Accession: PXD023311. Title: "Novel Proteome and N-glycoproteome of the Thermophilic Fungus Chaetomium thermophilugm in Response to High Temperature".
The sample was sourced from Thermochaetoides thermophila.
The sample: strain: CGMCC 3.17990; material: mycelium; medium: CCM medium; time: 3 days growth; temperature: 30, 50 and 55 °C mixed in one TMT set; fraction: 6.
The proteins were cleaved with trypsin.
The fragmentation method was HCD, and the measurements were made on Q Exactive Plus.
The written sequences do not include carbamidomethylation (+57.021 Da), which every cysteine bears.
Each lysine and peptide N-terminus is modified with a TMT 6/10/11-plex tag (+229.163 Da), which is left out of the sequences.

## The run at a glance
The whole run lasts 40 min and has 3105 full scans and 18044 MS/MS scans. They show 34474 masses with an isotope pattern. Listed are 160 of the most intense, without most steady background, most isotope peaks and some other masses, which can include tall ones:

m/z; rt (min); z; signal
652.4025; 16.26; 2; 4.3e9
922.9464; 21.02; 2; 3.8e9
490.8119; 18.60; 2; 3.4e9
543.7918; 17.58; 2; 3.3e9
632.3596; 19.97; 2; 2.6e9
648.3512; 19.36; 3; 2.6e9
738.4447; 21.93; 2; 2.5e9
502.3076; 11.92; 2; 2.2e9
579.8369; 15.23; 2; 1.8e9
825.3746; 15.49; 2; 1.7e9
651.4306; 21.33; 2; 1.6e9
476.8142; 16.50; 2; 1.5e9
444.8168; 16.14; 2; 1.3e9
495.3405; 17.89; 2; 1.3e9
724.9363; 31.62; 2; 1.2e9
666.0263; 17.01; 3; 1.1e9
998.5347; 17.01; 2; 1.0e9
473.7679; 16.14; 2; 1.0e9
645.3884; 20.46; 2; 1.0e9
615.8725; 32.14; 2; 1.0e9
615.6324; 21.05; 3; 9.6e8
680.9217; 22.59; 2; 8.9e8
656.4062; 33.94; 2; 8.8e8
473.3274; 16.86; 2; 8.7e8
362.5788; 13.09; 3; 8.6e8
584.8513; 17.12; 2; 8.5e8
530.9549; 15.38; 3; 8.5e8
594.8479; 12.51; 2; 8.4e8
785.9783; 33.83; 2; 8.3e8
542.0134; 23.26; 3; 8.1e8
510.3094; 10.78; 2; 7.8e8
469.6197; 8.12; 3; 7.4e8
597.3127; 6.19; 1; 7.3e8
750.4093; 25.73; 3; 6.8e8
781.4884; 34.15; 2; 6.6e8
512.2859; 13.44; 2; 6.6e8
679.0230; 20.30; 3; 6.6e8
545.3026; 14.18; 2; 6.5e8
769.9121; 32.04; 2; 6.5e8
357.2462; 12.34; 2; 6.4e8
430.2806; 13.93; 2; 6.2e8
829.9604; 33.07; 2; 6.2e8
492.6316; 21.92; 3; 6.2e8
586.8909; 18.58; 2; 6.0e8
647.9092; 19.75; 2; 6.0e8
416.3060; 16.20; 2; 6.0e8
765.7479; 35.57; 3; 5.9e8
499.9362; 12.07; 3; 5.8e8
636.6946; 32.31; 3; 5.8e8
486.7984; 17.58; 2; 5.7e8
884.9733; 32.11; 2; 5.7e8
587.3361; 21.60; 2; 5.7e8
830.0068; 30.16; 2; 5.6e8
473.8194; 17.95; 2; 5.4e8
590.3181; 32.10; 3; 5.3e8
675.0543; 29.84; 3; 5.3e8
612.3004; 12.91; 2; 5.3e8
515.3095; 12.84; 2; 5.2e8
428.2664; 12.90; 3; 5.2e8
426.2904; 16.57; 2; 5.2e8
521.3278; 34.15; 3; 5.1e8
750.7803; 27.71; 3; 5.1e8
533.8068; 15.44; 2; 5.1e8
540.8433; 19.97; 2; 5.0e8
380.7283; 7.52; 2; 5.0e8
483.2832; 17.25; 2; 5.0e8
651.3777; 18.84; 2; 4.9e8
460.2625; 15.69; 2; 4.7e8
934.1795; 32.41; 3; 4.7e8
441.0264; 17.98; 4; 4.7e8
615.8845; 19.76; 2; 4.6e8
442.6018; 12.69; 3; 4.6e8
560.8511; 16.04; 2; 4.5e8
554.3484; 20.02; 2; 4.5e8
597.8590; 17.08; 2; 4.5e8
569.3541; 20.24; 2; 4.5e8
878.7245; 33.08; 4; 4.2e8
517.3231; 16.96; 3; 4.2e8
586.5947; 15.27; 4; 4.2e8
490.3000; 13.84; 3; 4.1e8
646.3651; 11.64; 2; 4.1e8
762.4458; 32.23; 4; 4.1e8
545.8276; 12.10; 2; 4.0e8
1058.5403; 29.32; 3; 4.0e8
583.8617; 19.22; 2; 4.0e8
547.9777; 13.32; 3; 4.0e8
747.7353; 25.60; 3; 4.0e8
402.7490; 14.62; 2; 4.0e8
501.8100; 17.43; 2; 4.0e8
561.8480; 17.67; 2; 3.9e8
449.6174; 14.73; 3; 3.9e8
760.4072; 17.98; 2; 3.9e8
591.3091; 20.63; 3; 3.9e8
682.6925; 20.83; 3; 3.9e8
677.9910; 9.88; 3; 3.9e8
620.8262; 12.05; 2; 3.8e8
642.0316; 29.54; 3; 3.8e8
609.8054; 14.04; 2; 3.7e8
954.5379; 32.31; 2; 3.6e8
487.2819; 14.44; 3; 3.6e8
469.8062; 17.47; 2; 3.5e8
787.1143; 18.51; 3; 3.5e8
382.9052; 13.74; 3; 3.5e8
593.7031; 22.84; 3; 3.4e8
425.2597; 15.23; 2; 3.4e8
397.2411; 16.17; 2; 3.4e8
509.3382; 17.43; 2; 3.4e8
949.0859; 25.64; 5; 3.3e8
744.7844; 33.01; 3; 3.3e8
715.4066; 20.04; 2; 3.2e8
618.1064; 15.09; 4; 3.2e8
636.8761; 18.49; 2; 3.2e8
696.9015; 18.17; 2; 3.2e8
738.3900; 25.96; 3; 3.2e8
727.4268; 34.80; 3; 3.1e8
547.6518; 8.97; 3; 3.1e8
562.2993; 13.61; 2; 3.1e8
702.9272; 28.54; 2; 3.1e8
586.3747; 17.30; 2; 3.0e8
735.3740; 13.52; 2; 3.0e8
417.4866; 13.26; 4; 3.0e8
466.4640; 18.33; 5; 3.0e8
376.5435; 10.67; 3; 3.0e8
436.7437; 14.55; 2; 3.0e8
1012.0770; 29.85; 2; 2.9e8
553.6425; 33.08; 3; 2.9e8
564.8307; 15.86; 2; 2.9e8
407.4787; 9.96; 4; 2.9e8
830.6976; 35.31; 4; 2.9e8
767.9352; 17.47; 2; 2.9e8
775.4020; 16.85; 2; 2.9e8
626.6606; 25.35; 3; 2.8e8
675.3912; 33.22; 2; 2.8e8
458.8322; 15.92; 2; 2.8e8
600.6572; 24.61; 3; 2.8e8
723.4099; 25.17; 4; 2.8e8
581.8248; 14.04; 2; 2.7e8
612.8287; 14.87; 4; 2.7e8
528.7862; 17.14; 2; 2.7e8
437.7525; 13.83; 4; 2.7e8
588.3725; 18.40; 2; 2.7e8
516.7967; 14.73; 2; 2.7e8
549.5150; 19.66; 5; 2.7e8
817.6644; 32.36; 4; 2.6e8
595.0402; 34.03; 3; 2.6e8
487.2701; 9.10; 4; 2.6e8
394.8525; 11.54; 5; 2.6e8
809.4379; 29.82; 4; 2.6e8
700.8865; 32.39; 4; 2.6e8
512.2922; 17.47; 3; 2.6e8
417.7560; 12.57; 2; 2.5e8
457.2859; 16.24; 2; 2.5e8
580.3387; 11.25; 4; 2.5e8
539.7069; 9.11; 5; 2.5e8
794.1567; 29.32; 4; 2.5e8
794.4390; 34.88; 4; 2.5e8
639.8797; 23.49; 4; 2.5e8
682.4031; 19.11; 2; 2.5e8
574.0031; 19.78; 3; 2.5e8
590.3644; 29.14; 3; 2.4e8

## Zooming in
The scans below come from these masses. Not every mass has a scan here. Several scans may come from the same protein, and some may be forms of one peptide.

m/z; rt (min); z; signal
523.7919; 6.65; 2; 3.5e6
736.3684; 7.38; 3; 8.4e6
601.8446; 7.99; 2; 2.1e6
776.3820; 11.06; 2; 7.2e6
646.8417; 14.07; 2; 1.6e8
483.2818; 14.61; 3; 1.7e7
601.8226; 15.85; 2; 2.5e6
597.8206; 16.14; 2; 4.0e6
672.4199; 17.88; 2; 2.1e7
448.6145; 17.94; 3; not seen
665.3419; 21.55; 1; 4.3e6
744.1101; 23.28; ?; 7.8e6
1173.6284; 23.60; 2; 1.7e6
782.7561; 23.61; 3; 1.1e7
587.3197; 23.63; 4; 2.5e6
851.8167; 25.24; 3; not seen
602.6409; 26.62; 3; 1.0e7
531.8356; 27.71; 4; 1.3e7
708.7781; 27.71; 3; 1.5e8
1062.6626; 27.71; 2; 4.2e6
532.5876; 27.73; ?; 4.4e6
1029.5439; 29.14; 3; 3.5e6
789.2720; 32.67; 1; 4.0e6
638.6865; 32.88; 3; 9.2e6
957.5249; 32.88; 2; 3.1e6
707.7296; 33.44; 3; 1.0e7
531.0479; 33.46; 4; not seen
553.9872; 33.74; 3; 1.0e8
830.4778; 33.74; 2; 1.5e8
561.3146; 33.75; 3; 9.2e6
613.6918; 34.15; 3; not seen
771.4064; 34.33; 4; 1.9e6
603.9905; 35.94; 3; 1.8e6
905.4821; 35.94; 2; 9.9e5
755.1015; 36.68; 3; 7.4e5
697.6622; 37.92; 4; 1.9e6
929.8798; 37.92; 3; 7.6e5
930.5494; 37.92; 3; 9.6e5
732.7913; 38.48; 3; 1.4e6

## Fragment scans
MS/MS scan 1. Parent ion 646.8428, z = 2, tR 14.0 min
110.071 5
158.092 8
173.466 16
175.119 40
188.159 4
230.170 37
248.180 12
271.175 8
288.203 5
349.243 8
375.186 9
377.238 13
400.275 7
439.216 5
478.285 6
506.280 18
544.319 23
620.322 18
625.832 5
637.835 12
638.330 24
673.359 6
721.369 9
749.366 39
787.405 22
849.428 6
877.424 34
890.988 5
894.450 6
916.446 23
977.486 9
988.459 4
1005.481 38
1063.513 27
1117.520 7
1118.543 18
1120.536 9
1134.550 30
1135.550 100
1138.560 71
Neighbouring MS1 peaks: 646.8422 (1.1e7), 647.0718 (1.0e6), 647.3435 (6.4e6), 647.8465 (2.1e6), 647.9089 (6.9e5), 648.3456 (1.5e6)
Marked peaks: 175.119 y1; 288.203 y2; 544.319 y4; 673.359 y5; 787.405 y6; 916.446 y7; 377.238 b1; 506.280 b2; 620.322 b3; 749.366 b4; 877.424 b5; 1005.481 b6; 158.092 y1-17; 271.175 y2-17; 988.459 b6-17; 349.243 a1; 478.285 a2; 721.369 a4; 849.428 a5; 977.486 a6; 637.835 prec-18^2+; 638.330 prec-17^2+; 230.170 whole tag
Top hit: FENEQQIR, probability 0.99
Source protein: isopentenyl-diphosphate Delta-isomerase (CTHT_0033420, G0S5S2, Chaetomium thermophilum)

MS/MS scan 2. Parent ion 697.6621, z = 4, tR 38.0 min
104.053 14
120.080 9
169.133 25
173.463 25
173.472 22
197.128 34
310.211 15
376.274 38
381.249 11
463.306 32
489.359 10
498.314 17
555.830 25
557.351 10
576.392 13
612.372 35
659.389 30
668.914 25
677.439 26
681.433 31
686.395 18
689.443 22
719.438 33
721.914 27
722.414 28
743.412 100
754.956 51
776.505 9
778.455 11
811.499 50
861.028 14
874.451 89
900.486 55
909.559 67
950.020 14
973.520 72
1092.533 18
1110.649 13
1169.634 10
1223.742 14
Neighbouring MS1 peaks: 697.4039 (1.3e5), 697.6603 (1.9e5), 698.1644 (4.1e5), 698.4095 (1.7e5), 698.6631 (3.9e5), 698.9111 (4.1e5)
Marked peaks: 376.274 y1; 463.306 y2; 576.392 y3; 677.439 y4; 776.505 y5; 557.351 b7^2+; 686.395 b9^2+; 721.914 b10^2+; 778.455 b11^2+; 900.486 b13^2+; 950.020 b14^2+; 722.414 b10^2+ iso1
Top hit: IKGDAGLEEALEDVLVTLSK, probability 0.99
Source protein: DUF1941 family protein (CTHT_0070050, G0SHH6, Chaetomium thermophilum)

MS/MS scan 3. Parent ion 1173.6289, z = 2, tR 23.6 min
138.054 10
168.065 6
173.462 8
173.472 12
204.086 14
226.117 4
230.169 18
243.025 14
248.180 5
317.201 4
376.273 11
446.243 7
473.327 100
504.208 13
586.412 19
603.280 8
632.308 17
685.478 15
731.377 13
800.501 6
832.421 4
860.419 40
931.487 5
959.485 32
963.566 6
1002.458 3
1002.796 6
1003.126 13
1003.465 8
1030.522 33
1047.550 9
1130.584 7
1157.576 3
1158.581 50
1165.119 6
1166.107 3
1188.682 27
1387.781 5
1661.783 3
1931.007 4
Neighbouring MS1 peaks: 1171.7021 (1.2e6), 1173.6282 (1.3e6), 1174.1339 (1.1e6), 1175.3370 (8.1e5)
Marked peaks: 376.273 y1; 473.327 y2; 586.412 y3; 685.478 y4; 800.501 y5; 963.566 y6; 1188.682 y8; 1387.781 y10; 317.201 b1; 446.243 b2; 632.308 b4; 731.377 b5; 860.419 b6; 959.485 b7; 1030.522 b8; 1158.581 b9; 1661.783 b13; 832.421 a6; 931.487 a7; 1130.584 a9; 1165.119 prec-17^2+; 226.117 internal-QP; 504.208 internal-PQYD; 603.280 internal-PQYDV; 230.169 whole tag
Top hit: SEGEVEVAQPQYDVLPK, probability 0.99
Source protein: 40S ribosomal protein s5-like protein (CTHT_0015350, G0S1Z0, Chaetomium thermophilum)

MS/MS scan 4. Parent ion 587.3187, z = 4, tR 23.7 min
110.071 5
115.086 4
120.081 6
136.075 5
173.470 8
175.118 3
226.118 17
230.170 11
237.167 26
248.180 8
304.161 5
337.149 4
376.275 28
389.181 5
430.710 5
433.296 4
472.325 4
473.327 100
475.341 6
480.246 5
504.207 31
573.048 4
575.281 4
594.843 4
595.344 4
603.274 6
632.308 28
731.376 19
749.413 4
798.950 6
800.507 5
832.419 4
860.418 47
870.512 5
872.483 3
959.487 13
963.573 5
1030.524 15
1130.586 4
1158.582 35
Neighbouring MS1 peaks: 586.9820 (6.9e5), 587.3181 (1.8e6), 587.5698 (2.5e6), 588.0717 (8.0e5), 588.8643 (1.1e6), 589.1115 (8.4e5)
Same neutral mass as scan 3, in a different charge state and at about the same time. Shared peaks include that scan's b6, b7, b8, b9, y1, y2, y5 and y6.
Marked peaks: 376.275 y1; 473.327 y2; 237.167 y2^2+; 800.507 y5; 963.573 y6; 594.843 y8^2+; 632.308 b4; 731.376 b5; 860.418 b6; 959.487 b7; 1030.524 b8; 1158.582 b9; 832.419 a6; 1130.586 a9; 226.118 internal-QP; 389.181 internal-PQY; 504.207 internal-PQYD; 603.274 internal-PQYDV; 136.075 imm. Y; 230.170 whole tag; 595.344 y8^2+ iso1
Top hit: SEGEVEVAQPQYDVLPK, probability 0.99
Source protein: 40S ribosomal protein s5-like protein (CTHT_0015350, G0S1Z0, Chaetomium thermophilum)

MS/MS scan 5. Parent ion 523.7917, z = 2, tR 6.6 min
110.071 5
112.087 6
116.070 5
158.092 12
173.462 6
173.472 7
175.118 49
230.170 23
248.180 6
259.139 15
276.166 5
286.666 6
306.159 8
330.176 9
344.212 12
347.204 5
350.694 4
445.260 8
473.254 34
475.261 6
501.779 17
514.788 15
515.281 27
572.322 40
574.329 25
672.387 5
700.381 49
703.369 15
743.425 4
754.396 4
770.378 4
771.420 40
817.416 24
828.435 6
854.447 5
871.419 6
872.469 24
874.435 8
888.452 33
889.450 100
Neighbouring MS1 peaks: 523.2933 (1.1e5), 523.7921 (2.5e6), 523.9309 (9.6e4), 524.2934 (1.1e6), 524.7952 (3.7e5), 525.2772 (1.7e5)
Marked peaks: 175.118 y1; 276.166 y2; 347.204 y3; 475.261 y4; 574.329 y5; 703.369 y6; 344.212 b1; 473.254 b2; 572.322 b3; 700.381 b4; 771.420 b5; 872.469 b6; 158.092 y1-17; 259.139 y2-17; 330.176 y3-17; 754.396 b5-17; 854.447 b6-18; 445.260 a2; 672.387 a4; 743.425 a5; 514.788 prec-18^2+; 515.281 prec-17^2+; 112.087 imm. R-17; 230.170 whole tag
Top hit: NEVQATR, probability 0.99
Source protein: isopentenyl-diphosphate Delta-isomerase (CTHT_0033420, G0S5S2, Chaetomium thermophilum)

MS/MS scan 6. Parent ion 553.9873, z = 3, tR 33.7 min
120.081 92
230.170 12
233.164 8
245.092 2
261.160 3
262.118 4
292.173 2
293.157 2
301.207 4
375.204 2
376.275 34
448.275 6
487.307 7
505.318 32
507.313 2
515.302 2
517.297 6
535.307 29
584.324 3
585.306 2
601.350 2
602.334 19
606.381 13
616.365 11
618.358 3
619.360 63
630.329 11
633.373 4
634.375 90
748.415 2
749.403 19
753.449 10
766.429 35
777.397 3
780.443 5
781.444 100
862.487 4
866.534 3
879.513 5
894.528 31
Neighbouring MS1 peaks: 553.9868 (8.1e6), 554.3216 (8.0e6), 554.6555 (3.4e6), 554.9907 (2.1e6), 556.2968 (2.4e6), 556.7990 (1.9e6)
Marked peaks: 376.275 y1; 505.318 y2; 619.360 y3; 766.429 y4; 879.513 y5; 301.207 b1; 448.275 b2; 535.307 b3; 634.375 b4; 781.444 b5; 894.528 b6; 487.307 y2-18; 601.350 y3-18; 602.334 y3-17; 748.415 y4-18; 749.403 y4-17; 375.204 y4-17^2+; 862.487 y5-17; 517.297 b3-18; 616.365 b4-18; 507.313 a3; 606.381 a4; 753.449 a5; 866.534 a6; 233.164 internal-FL-28; 261.160 internal-FL; 262.118 internal-FN; 120.081 imm. F; 230.170 whole tag
Top hit: AFSVFLFNEK, probability 0.99
Source protein: isopentenyl-diphosphate Delta-isomerase (CTHT_0033420, G0S5S2, Chaetomium thermophilum)

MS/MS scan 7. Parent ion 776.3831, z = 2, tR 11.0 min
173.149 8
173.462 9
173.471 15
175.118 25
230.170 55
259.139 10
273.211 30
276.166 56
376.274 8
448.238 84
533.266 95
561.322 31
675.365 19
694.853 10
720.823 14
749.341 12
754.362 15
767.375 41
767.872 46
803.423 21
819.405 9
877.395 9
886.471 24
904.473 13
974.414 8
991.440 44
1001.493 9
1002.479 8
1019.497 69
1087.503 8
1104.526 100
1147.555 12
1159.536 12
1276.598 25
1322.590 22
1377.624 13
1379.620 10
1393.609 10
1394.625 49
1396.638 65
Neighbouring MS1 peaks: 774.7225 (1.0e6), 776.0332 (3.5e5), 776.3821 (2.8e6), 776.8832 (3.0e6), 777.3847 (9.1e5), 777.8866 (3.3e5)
Marked peaks: 175.118 y1; 276.166 y2; 533.266 y4; 749.341 y6; 877.395 y7; 991.440 y8; 1104.526 y9; 448.238 b1; 561.322 b2; 675.365 b3; 803.423 b4; 904.473 b5; 1019.497 b6; 1147.555 b7; 1276.598 b8; 259.139 y2-17; 974.414 y8-17; 1087.503 y9-17; 1001.493 b6-18; 1002.479 b6-17; 767.375 prec-18^2+; 767.872 prec-17^2+; 230.170 whole tag
Top hit: W(diox)LNQTDQETR, probability 0.90
Source protein: Importin-95 (CTHT_0012280, G0S143, Chaetomium thermophilum)

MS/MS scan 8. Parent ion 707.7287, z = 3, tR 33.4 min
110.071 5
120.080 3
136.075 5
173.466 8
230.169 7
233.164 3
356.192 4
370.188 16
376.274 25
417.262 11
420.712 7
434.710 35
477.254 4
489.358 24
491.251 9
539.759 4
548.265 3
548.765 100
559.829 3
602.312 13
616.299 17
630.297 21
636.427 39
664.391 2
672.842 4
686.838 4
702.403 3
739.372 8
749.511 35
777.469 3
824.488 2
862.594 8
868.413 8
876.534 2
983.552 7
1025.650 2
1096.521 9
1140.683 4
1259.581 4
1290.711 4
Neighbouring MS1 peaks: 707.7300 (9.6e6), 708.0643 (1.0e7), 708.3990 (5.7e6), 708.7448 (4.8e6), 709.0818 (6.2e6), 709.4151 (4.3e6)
Marked peaks: 376.274 y1; 489.358 y2; 636.427 y3; 749.511 y4; 862.594 y5; 1025.650 y6; 1140.683 y7; 602.312 b3; 739.372 b4; 370.188 b4^2+; 868.413 b5; 434.710 b5^2+; 491.251 b6^2+; 1096.521 b7; 548.765 b7^2+; 1259.581 b8; 630.297 b8^2+; 686.838 b9^2+; 539.759 b7-18^2+; 110.071 imm. H; 120.080 imm. F; 136.075 imm. Y; 230.169 whole tag
Top hit: WGEHEIDYILFIK, probability 0.99
Source protein: isopentenyl-diphosphate Delta-isomerase (CTHT_0033420, G0S5S2, Chaetomium thermophilum)

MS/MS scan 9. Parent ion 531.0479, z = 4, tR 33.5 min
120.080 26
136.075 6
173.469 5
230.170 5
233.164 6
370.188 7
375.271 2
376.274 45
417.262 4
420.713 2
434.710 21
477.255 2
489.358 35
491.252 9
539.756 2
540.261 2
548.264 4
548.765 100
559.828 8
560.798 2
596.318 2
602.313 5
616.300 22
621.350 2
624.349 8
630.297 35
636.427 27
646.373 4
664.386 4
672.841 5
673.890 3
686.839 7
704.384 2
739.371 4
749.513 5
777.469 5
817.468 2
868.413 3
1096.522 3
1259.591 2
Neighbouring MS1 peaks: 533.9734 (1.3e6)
Same neutral mass as scan 8, in a different charge state and at about the same time. Shared peaks include that scan's b7^2+, b8, b8^2+, b9^2+, y1, y2, y3 and y4.
Marked peaks: 376.274 y1; 489.358 y2; 636.427 y3; 749.513 y4; 602.313 b3; 739.371 b4; 370.188 b4^2+; 868.413 b5; 434.710 b5^2+; 491.252 b6^2+; 1096.522 b7; 548.765 b7^2+; 1259.591 b8; 630.297 b8^2+; 686.839 b9^2+; 539.756 b7-18^2+; 120.080 imm. F; 136.075 imm. Y; 230.170 whole tag; 540.261 b7-18^2+ iso1
Top hit: WGEHEIDYILFIK, probability 0.99
Source protein: isopentenyl-diphosphate Delta-isomerase (CTHT_0033420, G0S5S2, Chaetomium thermophilum)

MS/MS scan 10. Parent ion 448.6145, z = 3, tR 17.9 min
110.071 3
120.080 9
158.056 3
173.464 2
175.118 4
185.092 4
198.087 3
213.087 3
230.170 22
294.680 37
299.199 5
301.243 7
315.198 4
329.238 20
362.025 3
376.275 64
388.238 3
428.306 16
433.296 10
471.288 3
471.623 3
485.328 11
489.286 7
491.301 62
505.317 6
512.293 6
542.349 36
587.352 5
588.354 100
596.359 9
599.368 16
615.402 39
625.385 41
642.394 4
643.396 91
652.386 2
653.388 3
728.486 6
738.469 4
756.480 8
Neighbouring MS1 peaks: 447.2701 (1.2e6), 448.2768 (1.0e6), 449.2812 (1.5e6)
Marked peaks: 376.275 y1; 491.301 y2; 588.354 y3; 294.680 y3^2+; 329.238 b1; 428.306 b2; 485.328 b3; 542.349 b4; 643.396 b5; 756.480 b6; 625.385 b5-18; 738.469 b6-18; 301.243 a1; 615.402 a5; 728.486 a6; 185.092 internal-PD-28; 213.087 internal-PD; 230.170 whole tag
Top hit: VVGGTIPDK, probability 0.99
Source protein: Elongation factor G, mitochondrial (MEF1, G0SBX5, Chaetomium thermophilum)

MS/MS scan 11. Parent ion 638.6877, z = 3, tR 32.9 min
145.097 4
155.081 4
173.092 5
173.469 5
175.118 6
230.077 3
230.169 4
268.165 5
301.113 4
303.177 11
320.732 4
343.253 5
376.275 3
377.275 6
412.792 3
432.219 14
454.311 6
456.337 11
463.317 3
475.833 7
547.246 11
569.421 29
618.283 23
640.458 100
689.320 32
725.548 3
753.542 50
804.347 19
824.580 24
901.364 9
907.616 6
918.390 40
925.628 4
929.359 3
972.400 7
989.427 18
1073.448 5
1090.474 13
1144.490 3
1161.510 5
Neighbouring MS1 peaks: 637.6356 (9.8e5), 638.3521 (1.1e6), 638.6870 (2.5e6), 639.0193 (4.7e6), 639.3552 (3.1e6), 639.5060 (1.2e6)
Marked peaks: 175.118 y1; 303.177 y2; 432.219 y3; 547.246 y4; 618.283 y5; 689.320 y6; 804.347 y7; 918.390 y8; 989.427 y9; 1090.474 y10; 1161.510 y11; 343.253 b1; 456.337 b2; 569.421 b3; 640.458 b4; 753.542 b5; 824.580 b6; 925.628 b7; 901.364 y8-17; 972.400 y9-17; 1073.448 y10-17; 1144.490 y11-17; 907.616 b7-18; 725.548 a5; 145.097 internal-AT-28; 155.081 internal-AT-18; 173.092 internal-AT; 230.077 internal-ND; 301.113 internal-AND; 230.169 whole tag
Top hit: ILLALATANDAADEQR, probability 0.99
Source protein: Uncharacterized protein (CTHT_0048620, G0SB23, Chaetomium thermophilum)

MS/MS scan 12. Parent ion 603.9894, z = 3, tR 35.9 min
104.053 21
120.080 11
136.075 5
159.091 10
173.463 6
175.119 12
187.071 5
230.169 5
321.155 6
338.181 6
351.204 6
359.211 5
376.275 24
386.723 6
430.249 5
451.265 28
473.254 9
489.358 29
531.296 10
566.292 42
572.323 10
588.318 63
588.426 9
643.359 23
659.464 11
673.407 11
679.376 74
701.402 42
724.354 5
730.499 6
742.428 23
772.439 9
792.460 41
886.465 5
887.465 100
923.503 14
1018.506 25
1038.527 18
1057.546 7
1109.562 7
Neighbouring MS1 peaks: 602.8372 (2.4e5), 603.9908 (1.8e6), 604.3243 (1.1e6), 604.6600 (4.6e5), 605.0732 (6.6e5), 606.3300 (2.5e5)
Marked peaks: 175.119 y1; 338.181 y2; 451.265 y3; 566.292 y4; 679.376 y5; 792.460 y6; 923.503 y7; 1038.527 y8; 1109.562 y9; 359.211 b1; 430.249 b2; 531.296 b3; 588.318 b4; 701.402 b5; 772.439 b6; 887.465 b7; 1018.506 b8; 321.155 y2-17; 673.407 a5; 187.071 internal-AD; 104.053 imm. M; 136.075 imm. Y; 230.169 whole tag
Top hit: EATGLADMLLDLYR, probability 0.99
Source protein: DUF1941 family protein (CTHT_0070050, G0SHH6, Chaetomium thermophilum)

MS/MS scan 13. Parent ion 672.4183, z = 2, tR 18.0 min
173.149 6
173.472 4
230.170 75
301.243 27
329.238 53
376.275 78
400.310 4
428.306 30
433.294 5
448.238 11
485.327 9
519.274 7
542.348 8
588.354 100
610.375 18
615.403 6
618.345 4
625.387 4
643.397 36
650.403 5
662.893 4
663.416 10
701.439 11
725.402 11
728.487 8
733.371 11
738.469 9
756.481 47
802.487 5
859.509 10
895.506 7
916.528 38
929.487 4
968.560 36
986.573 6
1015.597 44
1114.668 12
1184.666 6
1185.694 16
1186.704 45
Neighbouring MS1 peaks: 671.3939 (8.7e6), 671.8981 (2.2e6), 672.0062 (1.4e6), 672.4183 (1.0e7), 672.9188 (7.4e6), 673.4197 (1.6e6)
The same neutral mass as scan 10, in a different charge state and at about the same time. Recurring here: that scan's b1, b2, b3, b4, b5, b6, y1 and y3.
Marked peaks: 376.275 y1; 588.354 y3; 701.439 y4; 802.487 y5; 859.509 y6; 916.528 y7; 1015.597 y8; 329.238 b1; 428.306 b2; 485.327 b3; 542.348 b4; 643.397 b5; 756.481 b6; 968.560 b8; 625.387 b5-18; 738.469 b6-18; 301.243 a1; 400.310 a2; 615.403 a5; 728.487 a6; 663.416 prec-18^2+; 230.170 whole tag
Top hit: VVGGTIPDK, probability 0.99
Source protein: Elongation factor G, mitochondrial (MEF1, G0SBX5, Chaetomium thermophilum)

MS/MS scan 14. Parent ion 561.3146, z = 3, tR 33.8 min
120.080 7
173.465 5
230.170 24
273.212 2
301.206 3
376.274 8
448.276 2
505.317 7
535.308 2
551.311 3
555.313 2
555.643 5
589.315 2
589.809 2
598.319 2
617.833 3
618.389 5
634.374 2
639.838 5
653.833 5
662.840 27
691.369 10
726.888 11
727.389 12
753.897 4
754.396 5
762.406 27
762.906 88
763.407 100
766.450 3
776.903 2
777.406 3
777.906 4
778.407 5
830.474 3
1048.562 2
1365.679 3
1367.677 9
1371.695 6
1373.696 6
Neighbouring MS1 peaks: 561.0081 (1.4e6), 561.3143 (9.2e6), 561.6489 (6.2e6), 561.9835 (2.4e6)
Marked peaks: 376.274 y1; 1048.562 y6; 617.833 y8^2+; 691.369 y9^2+; 301.206 b1; 448.276 b2; 535.308 b3; 634.374 b4; 273.212 a1; 555.313 prec-18^3+; 555.643 prec-17^3+; 120.080 imm. F; 230.170 whole tag
Top hit: AFSVFLFNEK, carrying a sodium ion in place of a proton (+21.982 Da) at an undetermined site, probability 0.40
Source protein: isopentenyl-diphosphate Delta-isomerase (CTHT_0033420, G0S5S2, Chaetomium thermophilum), if the peptide is right

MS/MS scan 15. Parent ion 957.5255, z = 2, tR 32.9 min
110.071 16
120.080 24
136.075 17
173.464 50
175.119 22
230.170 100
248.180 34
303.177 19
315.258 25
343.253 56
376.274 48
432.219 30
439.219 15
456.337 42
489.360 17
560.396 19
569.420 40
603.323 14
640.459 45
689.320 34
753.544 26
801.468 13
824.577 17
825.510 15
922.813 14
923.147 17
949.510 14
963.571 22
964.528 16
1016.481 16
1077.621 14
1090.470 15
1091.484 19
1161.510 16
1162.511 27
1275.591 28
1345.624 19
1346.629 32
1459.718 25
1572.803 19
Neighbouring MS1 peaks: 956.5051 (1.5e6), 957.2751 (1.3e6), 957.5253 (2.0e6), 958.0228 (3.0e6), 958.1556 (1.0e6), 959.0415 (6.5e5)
The same neutral mass as scan 11, in a different charge state and at about the same time. Recurring here: scan 11's b5, b6, y1, y2, y3, y6, y10 and y11.
Marked peaks: 175.119 y1; 303.177 y2; 432.219 y3; 689.320 y6; 1090.470 y10; 1161.510 y11; 1345.624 y13; 343.253 b1; 456.337 b2; 569.420 b3; 640.459 b4; 753.544 b5; 824.577 b6; 315.258 a1; 230.170 whole tag
Top hit: ILLALATANDAADEQR, probability 0.99
Source protein: Uncharacterized protein (CTHT_0048620, G0SB23, Chaetomium thermophilum)

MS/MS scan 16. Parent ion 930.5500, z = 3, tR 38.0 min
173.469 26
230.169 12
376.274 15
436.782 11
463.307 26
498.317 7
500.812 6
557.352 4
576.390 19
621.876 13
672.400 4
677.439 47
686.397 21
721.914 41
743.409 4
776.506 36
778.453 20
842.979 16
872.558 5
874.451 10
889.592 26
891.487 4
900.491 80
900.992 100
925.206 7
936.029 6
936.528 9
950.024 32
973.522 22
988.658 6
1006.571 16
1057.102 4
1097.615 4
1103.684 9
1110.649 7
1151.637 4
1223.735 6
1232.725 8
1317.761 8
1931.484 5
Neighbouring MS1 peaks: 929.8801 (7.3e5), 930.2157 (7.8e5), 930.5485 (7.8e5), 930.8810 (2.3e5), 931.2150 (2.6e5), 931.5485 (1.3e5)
Marked peaks: 376.274 y1; 463.307 y2; 576.390 y3; 677.439 y4; 776.506 y5; 889.592 y6; 988.658 y7; 1103.684 y8; 1232.725 y9; 872.558 b4; 436.782 b4^2+; 500.812 b6^2+; 557.352 b7^2+; 621.876 b8^2+; 686.397 b9^2+; 721.914 b10^2+; 778.453 b11^2+; 842.979 b12^2+; 900.491 b13^2+; 950.024 b14^2+; 1006.571 b15^2+; 891.487 b13-18^2+; 1097.615 b17-18^2+; 230.169 whole tag; 900.992 b13^2+ iso1
Top hit: IKGDAGLEEALEDVLVTLSK at M+2, probability 0.99
Source protein: DUF1941 family protein (CTHT_0070050, G0SHH6, Chaetomium thermophilum)

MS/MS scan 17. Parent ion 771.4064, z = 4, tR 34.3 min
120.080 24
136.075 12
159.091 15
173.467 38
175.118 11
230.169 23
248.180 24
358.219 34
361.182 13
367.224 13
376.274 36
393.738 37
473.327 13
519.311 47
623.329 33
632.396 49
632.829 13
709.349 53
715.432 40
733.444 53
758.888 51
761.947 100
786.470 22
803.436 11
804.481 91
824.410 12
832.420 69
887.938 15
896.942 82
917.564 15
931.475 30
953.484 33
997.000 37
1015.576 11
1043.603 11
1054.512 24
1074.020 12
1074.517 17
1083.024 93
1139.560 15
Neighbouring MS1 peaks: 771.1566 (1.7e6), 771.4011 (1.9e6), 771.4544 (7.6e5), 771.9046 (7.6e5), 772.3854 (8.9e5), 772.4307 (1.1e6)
Marked peaks: 175.118 y1; 361.182 y3; 623.329 y8^2+; 709.349 y10^2+; 758.888 y11^2+; 832.420 y12^2+; 896.942 y13^2+; 953.484 y14^2+; 997.000 y15^2+; 1054.512 y16^2+; 1083.024 y17^2+; 1139.560 y18^2+; 519.311 b3; 632.396 b4; 733.444 b5; 804.481 b6; 917.564 b7; 887.938 y13-18^2+; 1074.020 y17-18^2+; 1074.517 y17-17^2+; 715.432 b5-18; 786.470 b6-18; 120.080 imm. F; 230.169 whole tag
Top hit: FAAITALGDSLEFVGN(deam)NFKHEGER at M+1, probability 0.85; else FAAITALGDSLEFVGNN(deam)FKHEGER at M+1, probability 0.05
Source protein: Importin-95 (CTHT_0012280, G0S143, Chaetomium thermophilum)

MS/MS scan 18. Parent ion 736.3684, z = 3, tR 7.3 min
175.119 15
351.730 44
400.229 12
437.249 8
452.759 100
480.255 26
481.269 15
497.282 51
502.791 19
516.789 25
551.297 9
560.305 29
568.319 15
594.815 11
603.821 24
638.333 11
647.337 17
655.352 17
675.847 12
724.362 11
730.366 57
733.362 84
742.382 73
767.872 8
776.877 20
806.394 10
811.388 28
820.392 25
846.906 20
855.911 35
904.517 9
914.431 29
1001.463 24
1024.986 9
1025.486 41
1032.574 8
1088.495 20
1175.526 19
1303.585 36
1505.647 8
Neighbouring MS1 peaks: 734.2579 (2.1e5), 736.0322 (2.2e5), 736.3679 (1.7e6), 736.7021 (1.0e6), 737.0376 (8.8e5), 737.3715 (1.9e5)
Marked peaks: 175.119 y1; 400.229 y4; 497.282 y5; 568.319 y6; 655.352 y7; 742.382 y8; 914.431 y10; 1001.463 y11; 1088.495 y12; 1175.526 y13; 1303.585 y15; 1505.647 y17; 351.730 b2^2+; 904.517 b4; 452.759 b4^2+; 481.269 b5^2+; 1032.574 b6; 516.789 b6^2+; 560.305 b7^2+; 603.821 b8^2+; 647.337 b9^2+; 675.847 b10^2+; 733.362 b11^2+; 776.877 b12^2+; 820.392 b13^2+; 855.911 b14^2+; 480.255 y5-17; 551.297 y6-17; 594.815 b8-18^2+; 767.872 b12-18^2+; 811.388 b13-18^2+; 846.906 b14-18^2+; 730.366 prec-18^3+
Top hit: KDSDGASSSGDSSAPPGAR, probability 0.99
Source protein: Putative phosphatidylinositol transporter protein (CTHT_0017550, G0S2K5, Chaetomium thermophilum)

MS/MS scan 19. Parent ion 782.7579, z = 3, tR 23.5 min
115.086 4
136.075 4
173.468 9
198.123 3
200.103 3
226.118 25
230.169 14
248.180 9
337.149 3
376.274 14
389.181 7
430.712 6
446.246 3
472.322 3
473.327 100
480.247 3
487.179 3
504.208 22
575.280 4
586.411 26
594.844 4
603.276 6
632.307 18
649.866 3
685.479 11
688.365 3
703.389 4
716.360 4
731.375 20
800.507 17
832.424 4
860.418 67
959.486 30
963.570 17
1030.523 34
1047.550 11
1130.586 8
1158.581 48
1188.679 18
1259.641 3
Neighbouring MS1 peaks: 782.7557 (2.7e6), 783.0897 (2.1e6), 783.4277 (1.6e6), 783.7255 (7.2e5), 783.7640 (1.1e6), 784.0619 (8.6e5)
The same neutral mass as scan 4, in a different charge state and at about the same time. The peaks in common include that scan's b7, b8, b9, y1, y2, y5, y6 and y8^2+.
Marked peaks: 376.274 y1; 473.327 y2; 586.411 y3; 685.479 y4; 800.507 y5; 963.570 y6; 1188.679 y8; 594.844 y8^2+; 446.246 b2; 632.307 b4; 731.375 b5; 860.418 b6; 959.486 b7; 1030.523 b8; 1158.581 b9; 649.866 y9-18^2+; 832.424 a6; 1130.586 a9; 198.123 internal-QP-28; 200.103 internal-AQ; 226.118 internal-QP; 389.181 internal-PQY; 504.208 internal-PQYD; 603.276 internal-PQYDV; 716.360 internal-PQYDVL; 136.075 imm. Y; 230.169 whole tag
Top hit: SEGEVEVAQPQYDVLPK, probability 0.99
Source protein: 40S ribosomal protein s5-like protein (CTHT_0015350, G0S1Z0, Chaetomium thermophilum)

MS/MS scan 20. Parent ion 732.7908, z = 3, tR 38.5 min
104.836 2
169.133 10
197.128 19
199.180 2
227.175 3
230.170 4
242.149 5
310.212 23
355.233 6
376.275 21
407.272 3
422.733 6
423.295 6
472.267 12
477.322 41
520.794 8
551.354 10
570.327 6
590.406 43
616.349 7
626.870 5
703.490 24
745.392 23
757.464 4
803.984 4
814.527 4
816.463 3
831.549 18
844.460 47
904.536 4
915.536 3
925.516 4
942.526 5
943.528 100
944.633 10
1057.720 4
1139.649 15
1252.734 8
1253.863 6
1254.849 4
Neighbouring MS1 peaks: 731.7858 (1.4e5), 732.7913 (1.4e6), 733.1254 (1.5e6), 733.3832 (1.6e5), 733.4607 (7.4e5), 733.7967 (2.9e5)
Marked peaks: 376.275 y1; 477.322 y2; 590.406 y3; 703.490 y4; 831.549 y5; 944.633 y6; 1057.720 y7; 616.349 b4; 745.392 b5; 844.460 b6; 943.528 b7; 1139.649 b9; 1252.734 b10; 814.527 y5-17; 407.272 y5-18^2+; 925.516 b7-18; 816.463 a6; 915.536 a7; 169.133 internal-VP-28; 197.128 internal-VP; 199.180 internal-LL-28; 227.175 internal-LL; 242.149 internal-LQ; 310.212 internal-PVL; 355.233 internal-LLQ; 423.295 internal-PVLL; 551.354 internal-PVLLQ; 230.170 whole tag
Top hit: VATN(deam)EVVPVLLQLLTK, probability 0.95
Source protein: Importin-95 (CTHT_0012280, G0S143, Chaetomium thermophilum)

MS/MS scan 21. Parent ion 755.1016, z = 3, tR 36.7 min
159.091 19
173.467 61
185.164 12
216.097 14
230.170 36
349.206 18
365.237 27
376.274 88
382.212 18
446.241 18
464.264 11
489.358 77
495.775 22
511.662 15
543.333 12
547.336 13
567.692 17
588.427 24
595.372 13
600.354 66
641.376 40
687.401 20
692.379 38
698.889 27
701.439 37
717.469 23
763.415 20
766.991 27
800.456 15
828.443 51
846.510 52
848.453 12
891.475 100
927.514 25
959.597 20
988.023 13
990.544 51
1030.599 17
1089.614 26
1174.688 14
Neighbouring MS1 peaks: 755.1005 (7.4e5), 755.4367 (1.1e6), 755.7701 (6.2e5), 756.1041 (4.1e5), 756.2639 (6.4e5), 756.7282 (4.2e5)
Marked peaks: 376.274 y1; 489.358 y2; 588.427 y3; 717.469 y4; 846.510 y5; 959.597 y6; 1174.688 y8; 692.379 b4; 763.415 b5; 891.475 b6; 990.544 b7; 1089.614 b8; 216.097 internal-SQ; 230.170 whole tag
Top hit: SFLDAQVVSQIEEVLK, probability 0.99
Source protein: CID domain-containing protein (CTHT_0069770, G0SHE8, Chaetomium thermophilum)

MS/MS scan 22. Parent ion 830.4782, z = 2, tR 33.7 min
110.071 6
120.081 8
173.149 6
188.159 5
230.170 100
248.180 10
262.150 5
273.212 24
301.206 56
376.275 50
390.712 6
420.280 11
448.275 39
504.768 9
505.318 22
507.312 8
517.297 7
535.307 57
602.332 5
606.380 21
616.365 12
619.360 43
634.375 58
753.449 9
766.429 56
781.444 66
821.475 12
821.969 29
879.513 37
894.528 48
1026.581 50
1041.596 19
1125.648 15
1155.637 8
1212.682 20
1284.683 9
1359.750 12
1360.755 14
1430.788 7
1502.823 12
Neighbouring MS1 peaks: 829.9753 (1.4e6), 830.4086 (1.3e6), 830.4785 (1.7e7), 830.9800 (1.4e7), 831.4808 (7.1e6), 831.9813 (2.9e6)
Same neutral mass as scan 6, in a different charge state and at about the same time. Recurring here: scan 6's b4, b5, b6, y1, y2, y3, y4 and y5.
Marked peaks: 376.275 y1; 505.318 y2; 619.360 y3; 766.429 y4; 879.513 y5; 1026.581 y6; 1125.648 y7; 1212.682 y8; 1359.750 y9; 301.206 b1; 448.275 b2; 535.307 b3; 634.375 b4; 781.444 b5; 894.528 b6; 1041.596 b7; 1155.637 b8; 1284.683 b9; 602.332 y3-17; 517.297 b3-18; 616.365 b4-18; 273.212 a1; 420.280 a2; 507.312 a3; 606.380 a4; 753.449 a5; 821.475 prec-18^2+; 821.969 prec-17^2+; 120.081 imm. F; 230.170 whole tag; 1360.755 y9 iso1
Top hit: AFSVFLFNEK, probability 0.99
Source protein: isopentenyl-diphosphate Delta-isomerase (CTHT_0033420, G0S5S2, Chaetomium thermophilum)

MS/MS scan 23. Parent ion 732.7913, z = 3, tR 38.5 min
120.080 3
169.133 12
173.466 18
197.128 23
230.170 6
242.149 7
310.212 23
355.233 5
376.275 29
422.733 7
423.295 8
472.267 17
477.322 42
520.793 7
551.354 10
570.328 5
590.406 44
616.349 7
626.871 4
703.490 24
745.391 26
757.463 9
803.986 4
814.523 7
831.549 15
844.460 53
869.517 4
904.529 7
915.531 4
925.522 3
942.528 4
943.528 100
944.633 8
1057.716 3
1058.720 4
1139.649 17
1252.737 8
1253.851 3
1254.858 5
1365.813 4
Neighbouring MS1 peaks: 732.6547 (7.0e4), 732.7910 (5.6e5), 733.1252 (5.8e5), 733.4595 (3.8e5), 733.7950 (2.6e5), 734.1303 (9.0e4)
Same precursor as scan 20 and at about the same time. The peaks in common include scan 20's b10, y1, y2, y3, y4, y5, y6 and y7.
Marked peaks: 376.275 y1; 477.322 y2; 590.406 y3; 703.490 y4; 831.549 y5; 944.633 y6; 1057.716 y7; 616.349 b4; 745.391 b5; 844.460 b6; 943.528 b7; 1139.649 b9; 1252.737 b10; 1365.813 b11; 814.523 y5-17; 925.522 b7-18; 915.531 a7; 169.133 internal-VP-28; 197.128 internal-VP; 242.149 internal-LQ; 310.212 internal-PVL; 355.233 internal-LLQ; 423.295 internal-PVLL; 551.354 internal-PVLLQ; 230.170 whole tag; 1058.720 y7 iso1
Top hit: VATN(deam)EVVPVLLQLLTK, probability 0.95
Source protein: Importin-95 (CTHT_0012280, G0S143, Chaetomium thermophilum)

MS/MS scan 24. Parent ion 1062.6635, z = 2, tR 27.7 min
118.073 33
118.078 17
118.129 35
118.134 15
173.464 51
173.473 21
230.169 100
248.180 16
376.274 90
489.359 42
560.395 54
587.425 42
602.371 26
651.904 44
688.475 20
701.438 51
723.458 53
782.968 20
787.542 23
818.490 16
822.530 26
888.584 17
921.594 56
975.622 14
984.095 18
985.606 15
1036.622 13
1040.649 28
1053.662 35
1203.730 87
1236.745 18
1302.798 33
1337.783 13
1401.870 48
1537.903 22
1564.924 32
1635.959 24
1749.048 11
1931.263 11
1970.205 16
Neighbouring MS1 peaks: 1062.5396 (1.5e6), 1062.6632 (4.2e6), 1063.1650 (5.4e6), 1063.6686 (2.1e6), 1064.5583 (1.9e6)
Marked peaks: 376.274 y1; 489.359 y2; 560.395 y3; 723.458 y4; 822.530 y5; 921.594 y6; 1036.622 y7; 1236.745 y9; 1337.783 y10; 1537.903 y12; 587.425 b1; 688.475 b2; 787.542 b3; 888.584 b4; 975.622 b5; 1203.730 b7; 602.371 b7^2+; 1302.798 b8; 651.904 b8^2+; 1401.870 b9; 701.438 b9^2+; 1564.924 b10; 782.968 b10^2+; 1635.959 b11; 818.490 b11^2+; 1749.048 b12; 1053.662 prec-18^2+; 230.169 whole tag
Top hit: KTVTSLDVVYALK, probability 0.99
Source protein: Histone H4 (CTHT_0002990, G0RZH6, Chaetomium thermophilum)

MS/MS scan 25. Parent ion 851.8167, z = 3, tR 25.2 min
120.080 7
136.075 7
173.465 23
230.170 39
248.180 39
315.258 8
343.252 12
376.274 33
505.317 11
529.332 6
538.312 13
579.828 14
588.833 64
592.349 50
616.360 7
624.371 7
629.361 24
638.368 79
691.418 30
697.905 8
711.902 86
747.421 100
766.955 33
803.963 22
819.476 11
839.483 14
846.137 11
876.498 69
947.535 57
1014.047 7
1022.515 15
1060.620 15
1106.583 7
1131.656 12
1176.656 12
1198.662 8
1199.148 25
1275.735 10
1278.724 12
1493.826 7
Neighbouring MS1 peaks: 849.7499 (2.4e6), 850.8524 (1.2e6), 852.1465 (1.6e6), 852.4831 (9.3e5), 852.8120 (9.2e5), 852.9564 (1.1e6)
Marked peaks: no ion series assigned
Top hit: no peptide assigned

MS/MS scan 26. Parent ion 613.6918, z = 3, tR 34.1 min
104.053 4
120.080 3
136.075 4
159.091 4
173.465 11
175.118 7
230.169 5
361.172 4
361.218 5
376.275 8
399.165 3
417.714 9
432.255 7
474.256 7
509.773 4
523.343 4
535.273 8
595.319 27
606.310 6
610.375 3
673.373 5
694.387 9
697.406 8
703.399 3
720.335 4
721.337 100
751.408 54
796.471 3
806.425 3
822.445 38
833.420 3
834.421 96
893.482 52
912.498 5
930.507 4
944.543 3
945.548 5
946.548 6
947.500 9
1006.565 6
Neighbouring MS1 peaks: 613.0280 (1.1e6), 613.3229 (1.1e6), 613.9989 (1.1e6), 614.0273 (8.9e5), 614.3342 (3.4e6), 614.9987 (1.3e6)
Marked peaks: 376.275 y1; 523.343 y2; 610.375 y3; 697.406 y4; 796.471 y5; 673.373 b4; 930.507 b7; 912.498 b7-18; 120.080 imm. F; 230.169 whole tag
Top hit: IDNTIGSLVSSFK, probability 0.90
Source protein: DUF1941 family protein (CTHT_0070050, G0SHH6, Chaetomium thermophilum)

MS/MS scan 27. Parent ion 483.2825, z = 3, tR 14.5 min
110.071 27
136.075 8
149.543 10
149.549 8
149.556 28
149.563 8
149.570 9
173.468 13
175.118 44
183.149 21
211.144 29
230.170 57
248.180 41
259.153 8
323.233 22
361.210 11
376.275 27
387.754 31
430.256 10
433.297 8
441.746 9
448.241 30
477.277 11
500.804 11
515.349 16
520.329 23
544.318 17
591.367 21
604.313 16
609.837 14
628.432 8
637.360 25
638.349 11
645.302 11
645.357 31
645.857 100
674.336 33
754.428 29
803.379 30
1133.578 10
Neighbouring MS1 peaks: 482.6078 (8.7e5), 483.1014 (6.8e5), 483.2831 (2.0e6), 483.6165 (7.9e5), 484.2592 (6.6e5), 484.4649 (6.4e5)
Marked peaks: 175.118 y1; 323.233 y3^2+; 387.754 y4^2+; 500.804 y6^2+; 544.318 y7^2+; 361.210 b1; 448.241 b2; 674.336 b4; 803.379 b5; 637.360 b7^2+; 515.349 y2-17; 628.432 y3-17; 477.277 prec-18^3+; 230.170 whole tag
Top hit: MSPEELKR, probability 0.99
Source protein: Elongation factor G, mitochondrial (MEF1, G0SBX5, Chaetomium thermophilum)

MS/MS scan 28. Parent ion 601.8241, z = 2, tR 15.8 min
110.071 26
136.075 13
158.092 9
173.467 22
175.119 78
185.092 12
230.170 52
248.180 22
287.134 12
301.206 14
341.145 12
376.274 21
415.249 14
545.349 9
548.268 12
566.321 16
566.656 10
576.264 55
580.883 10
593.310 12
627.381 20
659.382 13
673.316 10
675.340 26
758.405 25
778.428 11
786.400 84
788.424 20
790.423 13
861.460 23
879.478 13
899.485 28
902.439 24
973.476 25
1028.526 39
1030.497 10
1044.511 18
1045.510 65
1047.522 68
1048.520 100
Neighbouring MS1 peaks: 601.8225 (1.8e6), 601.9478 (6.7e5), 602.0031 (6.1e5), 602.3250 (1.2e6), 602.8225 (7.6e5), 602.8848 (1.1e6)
Marked peaks: 175.119 y1; 627.381 y5; 902.439 y7; 301.206 b1; 576.264 b3; 673.316 b4; 786.400 b5; 899.485 b6; 1028.526 b7; 158.092 y1-17; 287.134 y2-17; 548.268 a3; 758.405 a5; 593.310 prec-17^2+; 230.170 whole tag
Top hit: AN(deam)CPIIER, probability 0.99
Source protein: 40S ribosomal protein s5-like protein (CTHT_0015350, G0S1Z0, Chaetomium thermophilum)

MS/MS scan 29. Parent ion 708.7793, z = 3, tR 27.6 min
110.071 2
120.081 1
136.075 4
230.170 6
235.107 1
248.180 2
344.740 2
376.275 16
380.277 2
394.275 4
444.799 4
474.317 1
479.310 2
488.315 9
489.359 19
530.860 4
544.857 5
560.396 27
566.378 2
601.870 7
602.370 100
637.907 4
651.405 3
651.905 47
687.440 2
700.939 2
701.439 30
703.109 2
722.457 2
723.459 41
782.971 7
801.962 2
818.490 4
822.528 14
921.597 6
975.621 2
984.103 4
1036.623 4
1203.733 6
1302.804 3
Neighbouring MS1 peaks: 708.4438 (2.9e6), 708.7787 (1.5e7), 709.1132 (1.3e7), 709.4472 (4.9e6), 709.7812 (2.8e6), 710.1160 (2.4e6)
The same neutral mass as scan 24, at another charge and at about the same time. Shared peaks include scan 24's b11^2+, y1, y2, y3, y4, y5, y6 and y7.
Marked peaks: 376.275 y1; 489.359 y2; 560.396 y3; 723.459 y4; 822.528 y5; 921.597 y6; 1036.623 y7; 344.740 b2^2+; 394.275 b3^2+; 444.799 b4^2+; 975.621 b5; 488.315 b5^2+; 544.857 b6^2+; 1203.733 b7; 602.370 b7^2+; 1302.804 b8; 651.905 b8^2+; 701.439 b9^2+; 782.971 b10^2+; 818.490 b11^2+; 479.310 b5-18^2+; 703.109 prec-17^3+; 235.107 internal-YA; 136.075 imm. Y; 230.170 whole tag
Top hit: KTVTSLDVVYALK, probability 0.99
Source protein: Histone H4 (CTHT_0002990, G0RZH6, Chaetomium thermophilum)

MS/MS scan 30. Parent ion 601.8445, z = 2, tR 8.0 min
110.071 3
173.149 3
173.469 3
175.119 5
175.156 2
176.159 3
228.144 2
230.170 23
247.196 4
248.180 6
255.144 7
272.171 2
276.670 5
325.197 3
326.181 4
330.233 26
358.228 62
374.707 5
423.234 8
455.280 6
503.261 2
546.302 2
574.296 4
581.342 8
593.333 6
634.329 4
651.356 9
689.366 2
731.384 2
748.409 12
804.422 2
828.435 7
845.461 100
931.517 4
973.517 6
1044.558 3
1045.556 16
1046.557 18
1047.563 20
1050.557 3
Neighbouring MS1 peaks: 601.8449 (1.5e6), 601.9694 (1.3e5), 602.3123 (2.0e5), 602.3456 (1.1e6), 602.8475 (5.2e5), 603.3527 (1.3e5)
Marked peaks: 175.119 y1; 272.171 y2; 651.356 y6; 326.181 y6^2+; 748.409 y7; 374.707 y7^2+; 845.461 y8; 423.234 y8^2+; 358.228 b1; 455.280 b2; 931.517 b7; 255.144 y2-17; 325.197 y3-18; 634.329 y6-17; 731.384 y7-17; 828.435 y8-17; 330.233 a1; 593.333 prec-17^2+; 503.261 internal-PPPPN; 574.296 internal-PPPPNA; 230.170 whole tag
Top hit: QPPPPNAPR, probability 0.99
Source protein: Uncharacterized protein (CTHT_0064890, G0SG35, Chaetomium thermophilum)

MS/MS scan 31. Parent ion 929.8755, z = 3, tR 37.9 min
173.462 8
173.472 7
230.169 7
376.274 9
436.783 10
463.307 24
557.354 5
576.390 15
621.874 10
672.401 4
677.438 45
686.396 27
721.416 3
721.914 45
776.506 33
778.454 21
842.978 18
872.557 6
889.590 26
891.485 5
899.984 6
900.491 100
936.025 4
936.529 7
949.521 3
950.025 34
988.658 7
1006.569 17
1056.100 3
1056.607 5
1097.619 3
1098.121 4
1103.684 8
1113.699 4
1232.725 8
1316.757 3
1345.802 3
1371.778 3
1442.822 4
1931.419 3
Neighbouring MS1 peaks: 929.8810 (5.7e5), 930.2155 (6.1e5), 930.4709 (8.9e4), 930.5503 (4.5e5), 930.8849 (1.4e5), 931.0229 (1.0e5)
Same neutral mass as scan 2, at another charge and at about the same time. The peaks in common include that scan's b11^2+, b13^2+, b14^2+, y1, y2, y3, y4 and y5.
Marked peaks: 376.274 y1; 463.307 y2; 576.390 y3; 677.438 y4; 776.506 y5; 889.590 y6; 988.658 y7; 1103.684 y8; 1232.725 y9; 1345.802 y10; 872.557 b4; 436.783 b4^2+; 1113.699 b7; 557.354 b7^2+; 621.874 b8^2+; 1371.778 b9; 686.396 b9^2+; 1442.822 b10; 721.914 b10^2+; 778.454 b11^2+; 842.978 b12^2+; 900.491 b13^2+; 950.025 b14^2+; 1006.569 b15^2+; 1056.100 b16^2+; 891.485 b13-18^2+; 1097.619 b17-18^2+; 1098.121 b17-17^2+; 230.169 whole tag; 1056.607 b16^2+ iso1
Top hit: IKGDAGLEEALEDVLVTLSK, probability 0.90
Source protein: DUF1941 family protein (CTHT_0070050, G0SHH6, Chaetomium thermophilum)

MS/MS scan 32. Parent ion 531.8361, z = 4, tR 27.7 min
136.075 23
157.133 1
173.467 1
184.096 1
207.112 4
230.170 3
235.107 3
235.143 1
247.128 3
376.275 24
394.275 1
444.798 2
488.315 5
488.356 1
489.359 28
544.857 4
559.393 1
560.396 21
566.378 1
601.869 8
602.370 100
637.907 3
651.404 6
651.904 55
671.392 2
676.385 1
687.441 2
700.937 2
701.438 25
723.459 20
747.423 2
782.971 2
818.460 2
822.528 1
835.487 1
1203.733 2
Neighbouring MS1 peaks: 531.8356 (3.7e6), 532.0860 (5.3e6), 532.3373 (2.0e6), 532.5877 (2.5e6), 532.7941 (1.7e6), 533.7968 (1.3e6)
Same neutral mass as scan 29, in a different charge state and at about the same time. Recurring here: that scan's b8^2+, b9^2+, b10^2+, y1, y2, y3, y4 and y5.
Marked peaks: 376.275 y1; 489.359 y2; 560.396 y3; 723.459 y4; 822.528 y5; 394.275 b3^2+; 444.798 b4^2+; 488.315 b5^2+; 544.857 b6^2+; 1203.733 b7; 602.370 b7^2+; 651.904 b8^2+; 701.438 b9^2+; 782.971 b10^2+; 207.112 internal-YA-28; 235.107 internal-YA; 136.075 imm. Y; 230.170 whole tag
Top hit: KTVTSLDVVYALK, probability 0.99
Source protein: Histone H4 (CTHT_0002990, G0RZH6, Chaetomium thermophilum)

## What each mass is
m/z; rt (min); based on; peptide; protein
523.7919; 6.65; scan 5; NEVQATR; isopentenyl-diphosphate Delta-isomerase (G0S5S2)
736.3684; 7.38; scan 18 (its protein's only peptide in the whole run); KDSDGASSSGDSSAPPGAR; Putative phosphatidylinositol transporter protein (G0S2K5) (rests on one peptide)
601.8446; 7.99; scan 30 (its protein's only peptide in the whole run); QPPPPNAPR; Uncharacterized protein (G0SG35) (rests on one peptide)
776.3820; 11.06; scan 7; W(diox)LNQTDQETR; Importin-95 (G0S143)
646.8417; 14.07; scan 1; FENEQQIR; isopentenyl-diphosphate Delta-isomerase (G0S5S2)
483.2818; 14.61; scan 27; MSPEELKR; MEF1
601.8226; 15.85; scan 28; AN(deam)CPIIER; 40S ribosomal protein s5-like protein (G0S1Z0)
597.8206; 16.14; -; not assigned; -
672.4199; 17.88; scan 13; VVGGTIPDK; MEF1
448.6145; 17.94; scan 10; VVGGTIPDK; MEF1
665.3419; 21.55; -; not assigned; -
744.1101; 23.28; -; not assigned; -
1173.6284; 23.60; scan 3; SEGEVEVAQPQYDVLPK; 40S ribosomal protein s5-like protein (G0S1Z0)
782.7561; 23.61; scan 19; SEGEVEVAQPQYDVLPK; 40S ribosomal protein s5-like protein (G0S1Z0)
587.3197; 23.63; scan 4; SEGEVEVAQPQYDVLPK; 40S ribosomal protein s5-like protein (G0S1Z0)
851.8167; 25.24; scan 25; not assigned; -
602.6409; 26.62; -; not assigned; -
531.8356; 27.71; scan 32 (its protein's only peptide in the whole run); KTVTSLDVVYALK; Histone H4 (G0RZH6) (rests on one peptide)
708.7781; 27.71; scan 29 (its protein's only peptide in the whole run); KTVTSLDVVYALK; Histone H4 (G0RZH6) (rests on one peptide)
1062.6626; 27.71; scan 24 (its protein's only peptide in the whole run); KTVTSLDVVYALK; Histone H4 (G0RZH6) (rests on one peptide)
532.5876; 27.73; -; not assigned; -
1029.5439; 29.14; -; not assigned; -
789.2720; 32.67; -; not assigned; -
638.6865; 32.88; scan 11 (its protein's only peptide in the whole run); ILLALATANDAADEQR; Uncharacterized protein (G0SB23) (rests on one peptide)
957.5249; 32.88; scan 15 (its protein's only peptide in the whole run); ILLALATANDAADEQR; Uncharacterized protein (G0SB23) (rests on one peptide)
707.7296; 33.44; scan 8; WGEHEIDYILFIK; isopentenyl-diphosphate Delta-isomerase (G0S5S2)
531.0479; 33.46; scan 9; WGEHEIDYILFIK; isopentenyl-diphosphate Delta-isomerase (G0S5S2)
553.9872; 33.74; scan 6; AFSVFLFNEK; isopentenyl-diphosphate Delta-isomerase (G0S5S2)
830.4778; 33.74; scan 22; AFSVFLFNEK; isopentenyl-diphosphate Delta-isomerase (G0S5S2)
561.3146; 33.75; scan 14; AFSVFLFNEK and a sodium ion in place of a proton (+21.982 Da), position not fixed by the fragments (only a guess); isopentenyl-diphosphate Delta-isomerase (G0S5S2), if the peptide is right
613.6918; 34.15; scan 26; IDNTIGSLVSSFK; DUF1941 family protein (G0SHH6)
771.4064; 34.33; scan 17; FAAITALGDSLEFVGN(deam)NFKHEGER at M+1; Importin-95 (G0S143)
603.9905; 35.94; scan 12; EATGLADMLLDLYR; DUF1941 family protein (G0SHH6)
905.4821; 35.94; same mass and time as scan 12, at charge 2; EATGLADMLLDLYR; DUF1941 family protein (G0SHH6)
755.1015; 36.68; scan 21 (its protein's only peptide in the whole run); SFLDAQVVSQIEEVLK; CID domain-containing protein (G0SHE8) (rests on one peptide)
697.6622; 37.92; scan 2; IKGDAGLEEALEDVLVTLSK; DUF1941 family protein (G0SHH6)
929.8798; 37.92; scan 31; IKGDAGLEEALEDVLVTLSK; DUF1941 family protein (G0SHH6)
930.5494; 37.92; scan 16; IKGDAGLEEALEDVLVTLSK at M+2; DUF1941 family protein (G0SHH6)
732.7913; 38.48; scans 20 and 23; VATN(deam)EVVPVLLQLLTK; Importin-95 (G0S143)

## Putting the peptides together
- Scans 1, 5, 6, 8, 9 and 22: 4 peptides of isopentenyl-diphosphate Delta-isomerase (CTHT_0033420, G0S5S2, Chaetomium thermophilum). These scans cover residues 78-87, 172-184, 194-200 and 244-251 of its 253 residues. Scan 14 may belong here too.
- Scans 2, 12, 16, 26 and 31: 3 peptides of DUF1941 family protein (CTHT_0070050, G0SHH6, Chaetomium thermophilum). These scans cover residues 211-223, 471-484 and 633-652 of its 654 residues.
- Scans 3, 4, 19 and 28: 2 peptides of 40S ribosomal protein s5-like protein (CTHT_0015350, G0S1Z0, Chaetomium thermophilum). These scans cover residues 2-18 and 72-79 of its 212 residues.
- Scans 7, 17, 20 and 23: 3 peptides of Importin-95 (CTHT_0012280, G0S143, Chaetomium thermophilum). These scans cover residues 84-93, 199-222 and 322-337 of its 877 residues.
- Scans 10, 13 and 27: 2 peptides of Elongation factor G, mitochondrial (MEF1, G0SBX5, Chaetomium thermophilum). These scans cover residues 586-593 and 1121-1129 of its 1292 residues.